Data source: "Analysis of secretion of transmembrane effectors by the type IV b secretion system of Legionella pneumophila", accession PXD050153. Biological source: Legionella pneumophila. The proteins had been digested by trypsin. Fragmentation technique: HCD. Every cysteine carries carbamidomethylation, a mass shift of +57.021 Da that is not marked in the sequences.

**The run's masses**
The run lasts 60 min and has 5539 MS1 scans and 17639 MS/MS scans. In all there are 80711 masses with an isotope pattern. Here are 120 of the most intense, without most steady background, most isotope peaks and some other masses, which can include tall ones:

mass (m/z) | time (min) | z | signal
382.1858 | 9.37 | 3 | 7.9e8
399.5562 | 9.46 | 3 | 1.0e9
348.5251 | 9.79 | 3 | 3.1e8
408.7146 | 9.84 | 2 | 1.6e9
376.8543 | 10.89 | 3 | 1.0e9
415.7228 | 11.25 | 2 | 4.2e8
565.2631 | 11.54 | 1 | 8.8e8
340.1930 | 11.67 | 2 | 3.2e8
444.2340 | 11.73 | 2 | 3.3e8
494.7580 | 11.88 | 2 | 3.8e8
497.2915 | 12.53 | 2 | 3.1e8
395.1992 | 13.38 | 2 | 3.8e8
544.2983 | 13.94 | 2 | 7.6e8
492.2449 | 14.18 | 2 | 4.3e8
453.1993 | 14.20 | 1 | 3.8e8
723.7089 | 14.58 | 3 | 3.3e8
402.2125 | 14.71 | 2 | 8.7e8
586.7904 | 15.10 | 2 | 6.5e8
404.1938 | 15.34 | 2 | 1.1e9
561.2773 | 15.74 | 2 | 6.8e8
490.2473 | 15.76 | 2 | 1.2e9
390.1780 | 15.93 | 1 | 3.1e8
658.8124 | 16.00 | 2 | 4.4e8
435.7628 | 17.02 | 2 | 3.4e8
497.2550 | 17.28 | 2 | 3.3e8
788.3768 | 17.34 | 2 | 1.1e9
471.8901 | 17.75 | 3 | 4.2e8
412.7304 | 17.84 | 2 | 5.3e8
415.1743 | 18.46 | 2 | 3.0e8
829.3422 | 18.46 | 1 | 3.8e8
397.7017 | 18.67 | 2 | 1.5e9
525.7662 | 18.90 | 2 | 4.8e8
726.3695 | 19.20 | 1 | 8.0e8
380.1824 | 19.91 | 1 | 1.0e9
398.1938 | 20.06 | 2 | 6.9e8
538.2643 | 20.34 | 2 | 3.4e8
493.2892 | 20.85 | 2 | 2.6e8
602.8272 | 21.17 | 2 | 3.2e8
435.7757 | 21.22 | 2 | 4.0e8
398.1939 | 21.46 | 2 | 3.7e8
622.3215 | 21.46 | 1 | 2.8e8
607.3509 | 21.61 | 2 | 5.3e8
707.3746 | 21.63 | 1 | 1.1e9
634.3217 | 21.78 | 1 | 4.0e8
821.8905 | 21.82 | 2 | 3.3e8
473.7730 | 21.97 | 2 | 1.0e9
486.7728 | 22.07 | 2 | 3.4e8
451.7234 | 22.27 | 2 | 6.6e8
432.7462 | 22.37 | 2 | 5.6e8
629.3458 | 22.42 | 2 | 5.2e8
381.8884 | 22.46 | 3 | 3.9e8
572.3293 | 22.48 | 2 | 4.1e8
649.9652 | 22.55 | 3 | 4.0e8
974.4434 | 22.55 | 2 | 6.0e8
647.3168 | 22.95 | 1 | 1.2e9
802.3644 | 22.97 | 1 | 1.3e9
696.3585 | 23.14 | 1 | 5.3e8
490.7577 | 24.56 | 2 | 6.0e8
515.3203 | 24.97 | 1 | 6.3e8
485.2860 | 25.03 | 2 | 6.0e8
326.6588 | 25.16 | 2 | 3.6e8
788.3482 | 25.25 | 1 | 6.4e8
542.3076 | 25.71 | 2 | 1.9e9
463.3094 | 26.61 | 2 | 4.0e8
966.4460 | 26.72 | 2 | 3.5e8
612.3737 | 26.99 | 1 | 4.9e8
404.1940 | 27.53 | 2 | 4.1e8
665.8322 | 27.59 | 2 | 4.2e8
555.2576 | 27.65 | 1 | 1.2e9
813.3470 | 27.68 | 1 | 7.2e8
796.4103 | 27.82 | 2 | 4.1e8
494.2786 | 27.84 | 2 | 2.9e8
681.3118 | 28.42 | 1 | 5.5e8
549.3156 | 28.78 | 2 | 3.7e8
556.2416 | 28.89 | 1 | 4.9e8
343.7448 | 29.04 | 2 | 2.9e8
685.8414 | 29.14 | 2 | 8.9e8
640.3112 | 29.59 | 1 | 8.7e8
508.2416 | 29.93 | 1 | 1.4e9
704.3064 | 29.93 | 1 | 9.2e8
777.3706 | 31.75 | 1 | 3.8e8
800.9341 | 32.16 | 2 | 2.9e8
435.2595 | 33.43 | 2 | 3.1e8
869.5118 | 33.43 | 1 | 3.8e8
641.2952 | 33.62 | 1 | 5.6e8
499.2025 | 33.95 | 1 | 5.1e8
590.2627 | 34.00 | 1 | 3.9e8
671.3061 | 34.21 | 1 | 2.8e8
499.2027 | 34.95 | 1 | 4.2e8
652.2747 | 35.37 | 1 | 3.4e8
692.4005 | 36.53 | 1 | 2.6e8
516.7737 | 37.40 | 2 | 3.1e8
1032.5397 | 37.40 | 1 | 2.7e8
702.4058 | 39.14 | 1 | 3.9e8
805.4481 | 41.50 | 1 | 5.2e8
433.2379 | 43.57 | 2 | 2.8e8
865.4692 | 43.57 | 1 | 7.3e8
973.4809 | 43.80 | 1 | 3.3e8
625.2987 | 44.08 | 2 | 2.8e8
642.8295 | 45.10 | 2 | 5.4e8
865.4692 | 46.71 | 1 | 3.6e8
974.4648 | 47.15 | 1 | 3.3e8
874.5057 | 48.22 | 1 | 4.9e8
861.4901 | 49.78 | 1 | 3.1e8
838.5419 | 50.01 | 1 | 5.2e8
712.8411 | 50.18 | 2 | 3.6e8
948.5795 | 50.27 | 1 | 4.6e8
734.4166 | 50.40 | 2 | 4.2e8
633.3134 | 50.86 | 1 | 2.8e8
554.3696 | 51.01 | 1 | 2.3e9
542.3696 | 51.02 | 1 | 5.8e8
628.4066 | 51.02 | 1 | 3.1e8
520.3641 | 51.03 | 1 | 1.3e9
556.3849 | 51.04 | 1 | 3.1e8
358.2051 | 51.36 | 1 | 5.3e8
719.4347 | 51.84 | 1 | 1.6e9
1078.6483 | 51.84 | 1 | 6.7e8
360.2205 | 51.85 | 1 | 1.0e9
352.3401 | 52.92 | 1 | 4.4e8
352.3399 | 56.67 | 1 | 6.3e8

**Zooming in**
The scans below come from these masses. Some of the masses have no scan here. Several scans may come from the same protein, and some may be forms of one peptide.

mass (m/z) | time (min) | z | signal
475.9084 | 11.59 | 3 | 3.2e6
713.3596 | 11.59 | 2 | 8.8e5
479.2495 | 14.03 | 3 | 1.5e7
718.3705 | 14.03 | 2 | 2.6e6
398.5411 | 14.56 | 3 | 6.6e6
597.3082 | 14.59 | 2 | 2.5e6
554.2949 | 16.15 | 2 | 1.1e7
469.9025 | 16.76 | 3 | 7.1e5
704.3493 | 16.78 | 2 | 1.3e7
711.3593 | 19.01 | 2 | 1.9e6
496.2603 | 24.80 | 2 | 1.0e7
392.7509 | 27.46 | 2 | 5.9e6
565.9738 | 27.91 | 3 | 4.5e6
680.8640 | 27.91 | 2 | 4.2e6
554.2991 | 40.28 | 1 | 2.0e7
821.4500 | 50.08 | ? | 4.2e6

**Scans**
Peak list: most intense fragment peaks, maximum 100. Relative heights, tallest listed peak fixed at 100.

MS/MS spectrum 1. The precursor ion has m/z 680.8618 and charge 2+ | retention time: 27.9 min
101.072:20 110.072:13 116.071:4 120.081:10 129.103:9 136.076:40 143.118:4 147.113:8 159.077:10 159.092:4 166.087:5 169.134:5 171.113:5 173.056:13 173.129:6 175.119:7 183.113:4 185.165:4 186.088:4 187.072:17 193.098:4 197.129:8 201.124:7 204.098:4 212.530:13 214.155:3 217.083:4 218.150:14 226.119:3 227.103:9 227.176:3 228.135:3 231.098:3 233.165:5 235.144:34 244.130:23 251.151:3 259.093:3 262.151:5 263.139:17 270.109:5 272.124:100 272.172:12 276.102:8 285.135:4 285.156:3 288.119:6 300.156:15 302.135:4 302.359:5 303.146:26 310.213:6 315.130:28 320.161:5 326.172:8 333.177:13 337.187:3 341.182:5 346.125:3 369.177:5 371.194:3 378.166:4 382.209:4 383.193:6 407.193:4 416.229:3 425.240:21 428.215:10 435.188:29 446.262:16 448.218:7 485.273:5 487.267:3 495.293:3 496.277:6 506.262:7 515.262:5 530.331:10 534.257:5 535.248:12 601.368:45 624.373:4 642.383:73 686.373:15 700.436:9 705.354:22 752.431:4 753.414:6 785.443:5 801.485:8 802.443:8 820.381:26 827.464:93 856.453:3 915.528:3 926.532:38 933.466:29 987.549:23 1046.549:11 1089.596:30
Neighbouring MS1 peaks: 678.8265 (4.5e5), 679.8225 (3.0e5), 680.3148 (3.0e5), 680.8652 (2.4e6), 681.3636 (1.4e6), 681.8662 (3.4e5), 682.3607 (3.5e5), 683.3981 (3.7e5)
Candidates, best first: {"DGVYVGQPVLDAK": "99%"}
Protein: Cell shape-determining protein MreC (mreC, A0A0C9NKP6)
What each peak is:
101.072	imm Q
129.103	y1-H2O+
136.076	imm Y
147.113	y1+
159.077	internal-DA-CO
169.134	internal-PV-CO
173.056	b2+
186.088	internal-GQ
187.072	internal-DA
197.129	internal-PV
201.124	y2-NH3+
218.150	y2+
226.119	internal-QP
235.144	internal-VY-CO
244.130	a3+
263.139	internal-VY
272.124	b3+
285.156	internal-VGQ
300.156	internal-LDA
310.213	internal-PVL
320.161	internal-GVY
333.177	y3+
382.209	internal-VGQP
407.193	a4+
425.240	internal-PVLD
435.188	b4+
446.262	y4+
448.218	internal-YVGQ
496.277	internal-PVLDA
506.262	a5+
534.257	b5+
624.373	y6-H2O+
642.383	y6+
752.431	y7-H2O+
753.414	y7-NH3+
827.464	y8+
926.532	y9+
1089.596	y10+

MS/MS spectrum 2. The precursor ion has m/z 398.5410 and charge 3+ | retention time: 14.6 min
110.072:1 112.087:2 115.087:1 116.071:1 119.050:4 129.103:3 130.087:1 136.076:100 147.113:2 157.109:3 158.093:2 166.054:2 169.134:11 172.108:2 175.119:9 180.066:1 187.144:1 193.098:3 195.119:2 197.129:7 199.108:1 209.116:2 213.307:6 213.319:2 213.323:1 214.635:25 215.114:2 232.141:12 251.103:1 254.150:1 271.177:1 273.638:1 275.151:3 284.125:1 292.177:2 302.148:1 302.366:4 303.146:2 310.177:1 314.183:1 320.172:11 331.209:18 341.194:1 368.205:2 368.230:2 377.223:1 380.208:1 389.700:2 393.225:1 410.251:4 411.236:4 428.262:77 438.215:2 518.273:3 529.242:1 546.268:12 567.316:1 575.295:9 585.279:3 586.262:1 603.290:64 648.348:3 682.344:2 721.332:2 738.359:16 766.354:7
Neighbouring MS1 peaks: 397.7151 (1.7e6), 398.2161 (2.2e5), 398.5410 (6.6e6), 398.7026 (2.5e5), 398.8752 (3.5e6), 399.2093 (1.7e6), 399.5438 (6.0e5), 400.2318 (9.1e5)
Candidates, best first: {"RYPEGYPVGR": "99%"}
Protein: Cell shape-determining protein MreC (mreC, A0A0C9NKP6)
What each peak is:
112.087	imm R-NH3
136.076	imm Y
157.109	y1-H2O+
158.093	y1-NH3+
169.134	internal-PV-CO
175.119	y1+
197.129	internal-PV
209.116	b3++
214.635	y4++
215.114	y2-NH3+
232.141	y2+
254.150	internal-PVG
273.638	b4++
284.125	internal-PEG
292.177	a2+
302.148	b5++
303.146	b2-NH3+
314.183	y3-NH3+
320.172	b2+
331.209	y3+
410.251	y4-H2O+
411.236	y4-NH3+
428.262	y4+
518.273	a4+
529.242	b4-NH3+
546.268	b4+
575.295	a5+
585.279	b5-H2O+
586.262	b5-NH3+
603.290	b5+
648.348	y6+
738.359	a6+
766.354	b6+

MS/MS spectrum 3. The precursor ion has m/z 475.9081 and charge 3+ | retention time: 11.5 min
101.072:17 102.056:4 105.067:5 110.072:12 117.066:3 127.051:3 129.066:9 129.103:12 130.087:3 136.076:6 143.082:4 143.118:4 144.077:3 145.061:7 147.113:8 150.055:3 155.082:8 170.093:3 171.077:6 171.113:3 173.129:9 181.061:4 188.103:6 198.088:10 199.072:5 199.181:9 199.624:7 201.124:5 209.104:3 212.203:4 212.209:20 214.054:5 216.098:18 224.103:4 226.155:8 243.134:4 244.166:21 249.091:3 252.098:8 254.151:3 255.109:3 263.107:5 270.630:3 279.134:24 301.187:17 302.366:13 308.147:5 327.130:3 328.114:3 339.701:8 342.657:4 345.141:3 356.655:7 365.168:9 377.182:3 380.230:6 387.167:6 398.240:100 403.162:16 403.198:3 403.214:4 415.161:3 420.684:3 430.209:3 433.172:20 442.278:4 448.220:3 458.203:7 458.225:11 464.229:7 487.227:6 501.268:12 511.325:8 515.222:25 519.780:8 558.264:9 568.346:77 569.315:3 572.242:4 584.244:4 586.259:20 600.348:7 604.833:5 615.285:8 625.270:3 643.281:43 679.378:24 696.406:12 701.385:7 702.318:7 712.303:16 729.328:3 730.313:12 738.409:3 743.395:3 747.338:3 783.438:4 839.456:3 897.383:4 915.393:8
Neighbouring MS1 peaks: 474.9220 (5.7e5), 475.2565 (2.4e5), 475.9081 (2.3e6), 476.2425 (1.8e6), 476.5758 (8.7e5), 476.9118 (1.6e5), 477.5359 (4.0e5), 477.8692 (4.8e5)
Candidates, best first: {"GDRGEAGSQGLPGPK": "99%"}
Protein: Tail fiber protein (sclB, Q5ZS75)
What each peak is:
101.072	imm Q
102.056	imm E
129.066	internal-AG
129.103	y1-H2O+
130.087	y1-NH3+
143.118	internal-GL-CO
145.061	a2+
147.113	y1+
155.082	internal-PG
171.113	internal-GL
188.103	internal-SQ-CO
198.088	internal-SQ-H2O
199.624	y4++
216.098	internal-SQ
226.155	y2-H2O+
244.166	y2+
301.187	y3+
345.141	internal-EAGS
356.655	b8-H2O++
380.230	y4-H2O+
398.240	y4+
420.684	b9-H2O++
458.203	b10++
487.227	a5+
511.325	y5+
515.222	b5+
558.264	a6+
568.346	y6+
586.259	b6+
615.285	a7+
625.270	b7-H2O+
643.281	b7+
679.378	y7-NH3+
696.406	y7+
702.318	a8+
712.303	b8-H2O+
730.313	b8+
783.438	y8+
897.383	b10-H2O+
915.393	b10+

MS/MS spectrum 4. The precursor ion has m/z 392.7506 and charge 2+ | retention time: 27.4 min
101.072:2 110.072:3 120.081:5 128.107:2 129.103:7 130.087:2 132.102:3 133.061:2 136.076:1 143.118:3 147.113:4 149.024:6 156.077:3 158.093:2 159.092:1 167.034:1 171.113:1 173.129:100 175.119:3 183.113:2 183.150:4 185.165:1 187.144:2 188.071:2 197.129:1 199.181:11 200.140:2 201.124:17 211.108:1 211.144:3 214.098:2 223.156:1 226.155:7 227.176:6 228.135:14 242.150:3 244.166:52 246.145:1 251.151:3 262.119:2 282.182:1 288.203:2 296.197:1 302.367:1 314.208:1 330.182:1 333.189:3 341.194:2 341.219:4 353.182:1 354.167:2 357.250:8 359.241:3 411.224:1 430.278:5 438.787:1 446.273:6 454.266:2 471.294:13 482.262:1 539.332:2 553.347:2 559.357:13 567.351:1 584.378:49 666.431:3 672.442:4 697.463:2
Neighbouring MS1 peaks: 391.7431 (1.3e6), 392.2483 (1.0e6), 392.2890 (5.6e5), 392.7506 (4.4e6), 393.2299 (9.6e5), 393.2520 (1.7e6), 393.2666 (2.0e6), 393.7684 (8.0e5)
Candidates, best first: {"SLINLPK": "98%"}
Protein: Cell shape-determining protein MreC (mreC, A0A0C9NKP6)
What each peak is:
129.103	y1-H2O+
130.087	y1-NH3+
147.113	y1+
173.129	a2+
183.113	b2-H2O+
183.150	internal-LP-CO
199.181	internal-LI-CO
200.140	internal-IN-CO
201.124	b2+
211.144	internal-LP
226.155	y2-H2O+
227.176	internal-LI
228.135	internal-IN
244.166	y2+
296.197	b3-H2O+
314.208	b3+
341.219	internal-LIN
357.250	y3+
411.224	b4-NH3+
454.266	y4-NH3+
471.294	y4+
567.351	y5-NH3+
584.378	y5+
697.463	y6+

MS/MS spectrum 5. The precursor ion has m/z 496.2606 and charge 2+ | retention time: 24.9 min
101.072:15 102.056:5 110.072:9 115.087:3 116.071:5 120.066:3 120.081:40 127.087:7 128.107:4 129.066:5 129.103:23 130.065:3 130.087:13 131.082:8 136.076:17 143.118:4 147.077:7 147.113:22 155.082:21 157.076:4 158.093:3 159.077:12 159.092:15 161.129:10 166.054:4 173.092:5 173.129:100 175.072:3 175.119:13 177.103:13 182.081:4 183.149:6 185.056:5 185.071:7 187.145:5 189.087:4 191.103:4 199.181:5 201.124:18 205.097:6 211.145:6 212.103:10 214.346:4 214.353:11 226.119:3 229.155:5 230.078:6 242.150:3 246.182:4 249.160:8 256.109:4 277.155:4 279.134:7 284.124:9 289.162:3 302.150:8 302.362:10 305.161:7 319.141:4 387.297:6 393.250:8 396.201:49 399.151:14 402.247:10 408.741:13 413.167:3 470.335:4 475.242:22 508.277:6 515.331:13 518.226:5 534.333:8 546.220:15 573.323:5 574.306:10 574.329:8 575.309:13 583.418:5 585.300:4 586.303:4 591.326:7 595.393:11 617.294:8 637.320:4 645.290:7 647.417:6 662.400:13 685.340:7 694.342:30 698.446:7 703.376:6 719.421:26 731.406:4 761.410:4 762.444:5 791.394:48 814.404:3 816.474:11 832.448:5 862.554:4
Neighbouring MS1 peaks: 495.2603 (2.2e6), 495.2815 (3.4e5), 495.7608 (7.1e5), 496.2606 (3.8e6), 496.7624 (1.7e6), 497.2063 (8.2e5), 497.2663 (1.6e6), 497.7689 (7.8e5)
Candidates, best first: {"SIPGEDFVK": "98%"}
Protein: Cell shape-determining protein MreC (mreC, A0A0C9NKP6)
What each peak is:
102.056	imm E
120.081	imm F
129.103	y1-H2O+
130.087	y1-NH3+
147.113	y1+
173.129	a2+
201.124	b2+
229.155	y2-NH3+
246.182	y2+
284.124	internal-PGE
393.250	y3+
396.201	y7++
399.151	internal-PGED
508.277	y4+
546.220	internal-PGEDF
637.320	y5+
645.290	internal-PGEDFV
694.342	y6+
791.394	y7+

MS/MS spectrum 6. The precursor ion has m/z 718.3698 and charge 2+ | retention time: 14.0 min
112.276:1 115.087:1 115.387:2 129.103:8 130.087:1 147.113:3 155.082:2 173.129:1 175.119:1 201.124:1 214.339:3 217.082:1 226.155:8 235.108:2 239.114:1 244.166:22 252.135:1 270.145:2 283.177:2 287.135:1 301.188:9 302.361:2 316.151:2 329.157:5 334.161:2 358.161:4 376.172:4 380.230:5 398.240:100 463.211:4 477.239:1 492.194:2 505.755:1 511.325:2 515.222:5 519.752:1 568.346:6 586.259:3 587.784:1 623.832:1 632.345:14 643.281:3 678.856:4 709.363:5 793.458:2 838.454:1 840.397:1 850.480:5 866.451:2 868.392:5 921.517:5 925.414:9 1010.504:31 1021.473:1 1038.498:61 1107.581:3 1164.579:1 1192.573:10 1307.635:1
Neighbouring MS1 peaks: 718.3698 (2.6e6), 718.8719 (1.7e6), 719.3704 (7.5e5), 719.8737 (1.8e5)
Candidates, best first: {"GDRGEAGPQGLPGPK": "99%"}
Protein: Tail fiber protein (sclB, Q5ZS75)
What each peak is:
129.103	y1-H2O+
130.087	y1-NH3+
147.113	y1+
155.082	internal-GP
226.155	y2-H2O+
244.166	y2+
252.135	internal-PGP
283.177	y3-H2O+
301.188	y3+
329.157	b3+
380.230	y4-H2O+
398.240	y4+
463.211	b10++
511.325	y5+
515.222	b5+
519.752	b11++
568.346	y6+
586.259	b6+
587.784	b13-H2O++
623.832	y13-NH3++
632.345	y13++
643.281	b7+
709.363	precursor-H2O++
793.458	y8+
840.397	a9+
850.480	y9+
868.392	b9+
921.517	y10+
925.414	b10+
1010.504	a11+
1021.473	b11-NH3+
1038.498	b11+
1107.581	y12+
1164.579	a13+
1192.573	b13+

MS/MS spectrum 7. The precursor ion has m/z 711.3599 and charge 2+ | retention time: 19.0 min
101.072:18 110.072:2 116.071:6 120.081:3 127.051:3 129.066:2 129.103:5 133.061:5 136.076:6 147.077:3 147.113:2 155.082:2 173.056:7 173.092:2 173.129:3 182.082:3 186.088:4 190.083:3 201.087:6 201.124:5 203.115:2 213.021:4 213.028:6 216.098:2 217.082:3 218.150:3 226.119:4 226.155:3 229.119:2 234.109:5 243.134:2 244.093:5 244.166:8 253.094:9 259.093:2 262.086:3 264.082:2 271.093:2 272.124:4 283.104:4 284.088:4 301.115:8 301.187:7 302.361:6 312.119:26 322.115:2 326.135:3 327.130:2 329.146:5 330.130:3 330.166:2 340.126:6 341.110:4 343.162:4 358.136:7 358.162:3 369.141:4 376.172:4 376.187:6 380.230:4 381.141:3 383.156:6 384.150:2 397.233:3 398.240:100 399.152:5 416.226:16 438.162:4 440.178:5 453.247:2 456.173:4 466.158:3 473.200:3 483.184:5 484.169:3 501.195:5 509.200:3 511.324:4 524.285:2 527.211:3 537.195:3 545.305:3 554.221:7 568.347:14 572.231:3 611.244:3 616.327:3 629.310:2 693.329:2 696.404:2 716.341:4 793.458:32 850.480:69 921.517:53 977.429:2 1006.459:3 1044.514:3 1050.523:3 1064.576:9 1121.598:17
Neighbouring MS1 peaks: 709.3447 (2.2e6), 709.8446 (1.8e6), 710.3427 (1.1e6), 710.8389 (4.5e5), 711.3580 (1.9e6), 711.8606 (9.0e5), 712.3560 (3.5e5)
Candidates, best first: {"GEQGEAGPQGLPGPK": "98%"}
Protein: a variant or close relative of Tail fiber protein (sclB, Q5ZS75)
What each peak is:
101.072	imm Q
129.066	internal-AG
129.103	y1-H2O+
147.113	y1+
155.082	internal-GP
173.092	internal-EA-CO
186.088	internal-QG
201.087	internal-EA
226.119	internal-PQ
226.155	y2-H2O+
244.166	y2+
301.187	y3+
380.230	y4-H2O+
397.233	y8++
398.240	y4+
473.200	a5+
483.184	b5-H2O+
484.169	b5-NH3+
501.195	b5+
511.324	y5+
554.221	b6-H2O+
568.347	y6+
572.231	b6+
611.244	b7-H2O+
696.404	y7+
793.458	y8+
850.480	y9+
921.517	y10+
1006.459	b11-H2O+

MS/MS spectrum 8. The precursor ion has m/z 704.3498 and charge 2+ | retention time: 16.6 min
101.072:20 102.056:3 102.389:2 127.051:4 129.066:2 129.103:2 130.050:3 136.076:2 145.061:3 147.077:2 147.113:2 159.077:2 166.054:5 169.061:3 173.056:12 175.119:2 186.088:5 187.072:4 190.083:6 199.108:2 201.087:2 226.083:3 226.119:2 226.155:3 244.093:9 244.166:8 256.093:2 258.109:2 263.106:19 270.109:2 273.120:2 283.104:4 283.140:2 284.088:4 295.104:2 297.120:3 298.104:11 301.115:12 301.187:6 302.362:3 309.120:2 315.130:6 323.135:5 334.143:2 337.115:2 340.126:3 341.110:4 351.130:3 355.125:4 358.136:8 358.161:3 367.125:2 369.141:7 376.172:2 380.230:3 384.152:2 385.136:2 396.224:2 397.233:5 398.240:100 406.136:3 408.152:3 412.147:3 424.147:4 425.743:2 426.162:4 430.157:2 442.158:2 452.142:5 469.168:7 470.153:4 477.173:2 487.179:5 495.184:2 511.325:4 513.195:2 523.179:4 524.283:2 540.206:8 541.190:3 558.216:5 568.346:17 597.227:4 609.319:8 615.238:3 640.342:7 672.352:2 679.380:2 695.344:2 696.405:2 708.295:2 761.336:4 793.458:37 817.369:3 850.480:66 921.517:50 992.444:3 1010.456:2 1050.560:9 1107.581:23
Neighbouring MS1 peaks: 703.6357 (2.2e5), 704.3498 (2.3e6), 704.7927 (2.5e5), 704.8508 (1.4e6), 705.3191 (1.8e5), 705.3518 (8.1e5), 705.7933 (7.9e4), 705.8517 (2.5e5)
Candidates, best first: {"GDQGEAGPQGLPGPK": "99%"}
Protein: Tail fiber protein (sclB, Q5ZS75)
What each peak is:
101.072	imm Q
102.056	imm E
129.066	internal-AG
129.103	y1-H2O+
145.061	a2+
147.113	y1+
159.077	internal-GE-CO
169.061	internal-GE-H2O
173.056	b2+
186.088	internal-QG
187.072	internal-GE
201.087	internal-EA
226.119	internal-PQ
226.155	y2-H2O+
244.093	internal-DQ
244.166	y2+
258.109	internal-GEA
273.120	a3+
283.104	b3-H2O+
283.140	internal-GPQ
284.088	b3-NH3+
297.120	internal-QGE-H2O
301.115	b3+
301.187	y3+
315.130	internal-QGE
340.126	b4-H2O+
341.110	b4-NH3+
358.136	b4+
380.230	y4-H2O+
396.224	internal-PQGL
397.233	y8++
398.240	y4+
425.743	y9++
430.157	internal-DQGE
469.168	b5-H2O+
470.153	b5-NH3+
487.179	b5+
511.325	y5+
540.206	b6-H2O+
541.190	b6-NH3+
558.216	b6+
568.346	y6+
597.227	b7-H2O+
609.319	y13-H2O++
615.238	b7+
679.380	y7-NH3+
695.344	precursor-H2O++
696.405	y7+
793.458	y8+
850.480	y9+
921.517	y10+
992.444	b11-H2O+
1010.456	b11+
1050.560	y11+
1107.581	y12+

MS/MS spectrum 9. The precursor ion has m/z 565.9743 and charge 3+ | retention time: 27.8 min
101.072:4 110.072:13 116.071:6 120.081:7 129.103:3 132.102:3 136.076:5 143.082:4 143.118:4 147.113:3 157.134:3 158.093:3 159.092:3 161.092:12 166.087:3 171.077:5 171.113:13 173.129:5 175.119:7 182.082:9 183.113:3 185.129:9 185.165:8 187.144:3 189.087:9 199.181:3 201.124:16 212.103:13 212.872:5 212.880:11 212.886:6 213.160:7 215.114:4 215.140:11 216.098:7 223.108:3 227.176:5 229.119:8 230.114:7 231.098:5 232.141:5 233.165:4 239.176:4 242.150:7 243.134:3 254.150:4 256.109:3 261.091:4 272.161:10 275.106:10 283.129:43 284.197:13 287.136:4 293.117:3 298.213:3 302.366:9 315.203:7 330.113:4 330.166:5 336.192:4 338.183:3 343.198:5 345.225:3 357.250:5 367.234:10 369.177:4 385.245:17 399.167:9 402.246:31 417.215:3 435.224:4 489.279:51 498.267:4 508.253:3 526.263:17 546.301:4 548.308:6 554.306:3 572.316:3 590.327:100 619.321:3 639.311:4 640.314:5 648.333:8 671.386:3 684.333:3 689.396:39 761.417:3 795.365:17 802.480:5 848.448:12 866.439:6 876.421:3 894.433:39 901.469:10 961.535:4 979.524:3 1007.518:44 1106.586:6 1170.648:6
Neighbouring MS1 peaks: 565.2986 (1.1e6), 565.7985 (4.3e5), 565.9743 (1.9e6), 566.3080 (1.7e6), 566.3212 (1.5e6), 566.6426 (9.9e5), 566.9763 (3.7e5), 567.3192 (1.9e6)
Candidates, best first: {"TSSIHPGDVLVTSGLGR": "99%"}
Protein: Cell shape-determining protein MreC (mreC, A0A0C9NKP6)
What each peak is:
110.072	imm H
143.118	internal-GL-CO
158.093	y1-NH3+
161.092	a2+
171.077	b2-H2O+
171.113	internal-GL
173.129	internal-SI-CO
175.119	y1+
183.113	internal-SI-H2O
185.165	internal-VL-CO
189.087	b2+
201.124	internal-SI
213.160	internal-VL
215.114	y2-NH3+
232.141	y2+
336.192	y7-H2O++
338.183	internal-SIH
345.225	y3+
369.177	internal-PGDV
402.246	y4+
489.279	y5+
498.267	a5+
508.253	b5-H2O+
526.263	b5+
572.316	y6-H2O+
590.327	y6+
671.386	y7-H2O+
689.396	y7+
795.365	b8+
802.480	y8+
866.439	a9+
876.421	b9-H2O+
894.433	b9+
979.524	a10+
1007.518	b10+
1106.586	b11+
1170.648	y12+

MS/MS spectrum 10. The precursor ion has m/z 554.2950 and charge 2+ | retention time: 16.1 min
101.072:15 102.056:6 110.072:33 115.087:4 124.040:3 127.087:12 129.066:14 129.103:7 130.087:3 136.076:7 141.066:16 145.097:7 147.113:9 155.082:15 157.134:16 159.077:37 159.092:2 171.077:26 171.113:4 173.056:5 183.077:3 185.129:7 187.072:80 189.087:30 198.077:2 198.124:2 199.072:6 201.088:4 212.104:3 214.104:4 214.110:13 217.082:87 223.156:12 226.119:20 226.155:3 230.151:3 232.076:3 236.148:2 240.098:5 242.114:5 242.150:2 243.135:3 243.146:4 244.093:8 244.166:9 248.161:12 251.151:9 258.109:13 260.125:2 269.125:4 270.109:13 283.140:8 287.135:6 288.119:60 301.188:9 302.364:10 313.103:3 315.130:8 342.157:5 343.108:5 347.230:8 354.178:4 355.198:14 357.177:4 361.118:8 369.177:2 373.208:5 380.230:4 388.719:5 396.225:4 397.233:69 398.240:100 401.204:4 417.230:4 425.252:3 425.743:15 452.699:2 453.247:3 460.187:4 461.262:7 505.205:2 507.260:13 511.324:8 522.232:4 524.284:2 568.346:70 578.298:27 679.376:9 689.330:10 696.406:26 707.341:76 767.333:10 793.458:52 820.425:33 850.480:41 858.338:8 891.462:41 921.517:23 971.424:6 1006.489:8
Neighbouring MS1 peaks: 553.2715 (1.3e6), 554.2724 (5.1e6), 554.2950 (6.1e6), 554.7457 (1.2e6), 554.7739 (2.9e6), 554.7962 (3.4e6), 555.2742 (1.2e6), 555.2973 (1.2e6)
Against scan 8, the neutral mass is about 300.11 Da lighter. Shared peaks include that scan's y5+, y6+, y7+, y8+, y8++, y9+, y9++ and y10+. Moved by the same mass: scan 8's b5+ to 187.072 (b2+ here), b6+ to 258.109 (b3+ here), b7+ to 315.130 (b4+ here).
Candidates, best first: {"GEAGPQGLPGPK": "99%"}
Protein: Tail fiber protein (sclB, Q5ZS75)
What each peak is:
101.072	imm Q
102.056	imm E
127.087	internal-GP-CO
129.066	internal-AG
129.103	y1-H2O+
130.087	y1-NH3+
147.113	y1+
155.082	internal-GP
159.077	a2+
171.113	internal-GL
183.077	internal-EA-H2O
187.072	b2+
198.124	internal-PQ-CO
201.088	internal-EA
226.119	internal-PQ
226.155	y2-H2O+
240.098	b3-H2O+
244.166	y2+
258.109	b3+
283.140	internal-GPQ
287.135	a4+
301.188	y3+
315.130	b4+
354.178	internal-AGPQ
380.230	y4-H2O+
388.719	y8-NH3++
396.225	internal-PQGL
397.233	y8++
398.240	y4+
417.230	y9-NH3++
425.743	y9++
461.262	y10++
511.324	y5+
522.232	b6-H2O+
568.346	y6+
679.376	y7-NH3+
696.406	y7+
793.458	y8+
850.480	y9+
921.517	y10+
Likely also present: TDAIEACVTK, charge 2, m/z 554.27; its peaks: b2+ 217.082, y2+ 248.161, b3+ 288.119, y3+ 347.230, b4+ 401.204, y4+ 507.260, y5+ 578.298, y6+ 707.341, y7+ 820.425, y8+ 891.462, y9+ 1006.489

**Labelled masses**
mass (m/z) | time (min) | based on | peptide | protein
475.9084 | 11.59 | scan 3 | GDRGEAGSQGLPGPK | sclB
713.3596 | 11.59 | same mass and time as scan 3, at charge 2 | GDRGEAGSQGLPGPK | sclB
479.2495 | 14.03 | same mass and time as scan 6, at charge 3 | GDRGEAGPQGLPGPK | sclB
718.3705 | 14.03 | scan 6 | GDRGEAGPQGLPGPK | sclB
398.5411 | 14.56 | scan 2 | RYPEGYPVGR | mreC
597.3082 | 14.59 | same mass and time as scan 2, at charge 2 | RYPEGYPVGR | mreC
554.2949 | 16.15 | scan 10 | GEAGPQGLPGPK | sclB
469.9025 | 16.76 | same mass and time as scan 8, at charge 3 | GDQGEAGPQGLPGPK | sclB
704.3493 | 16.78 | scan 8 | GDQGEAGPQGLPGPK | sclB
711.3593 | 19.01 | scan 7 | GEQGEAGPQGLPGPK | a variant or close relative of sclB
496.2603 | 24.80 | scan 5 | SIPGEDFVK | mreC
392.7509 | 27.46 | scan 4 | SLINLPK | mreC
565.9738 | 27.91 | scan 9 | TSSIHPGDVLVTSGLGR | mreC
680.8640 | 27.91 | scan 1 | DGVYVGQPVLDAK | mreC
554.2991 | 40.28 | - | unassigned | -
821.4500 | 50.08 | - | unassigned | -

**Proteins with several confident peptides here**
- Scans 1, 2, 4, 5 and 9: 5 peptides of Cell shape-determining protein MreC (mreC, A0A0C9NKP6). These scans cover residues 152-164, 213-246 and 252-260 of its 302 residues.
- Scans 3, 6, 7, 8 and 10: 5 peptides of Tail fiber protein (sclB, Q5ZS75) or of its close relatives.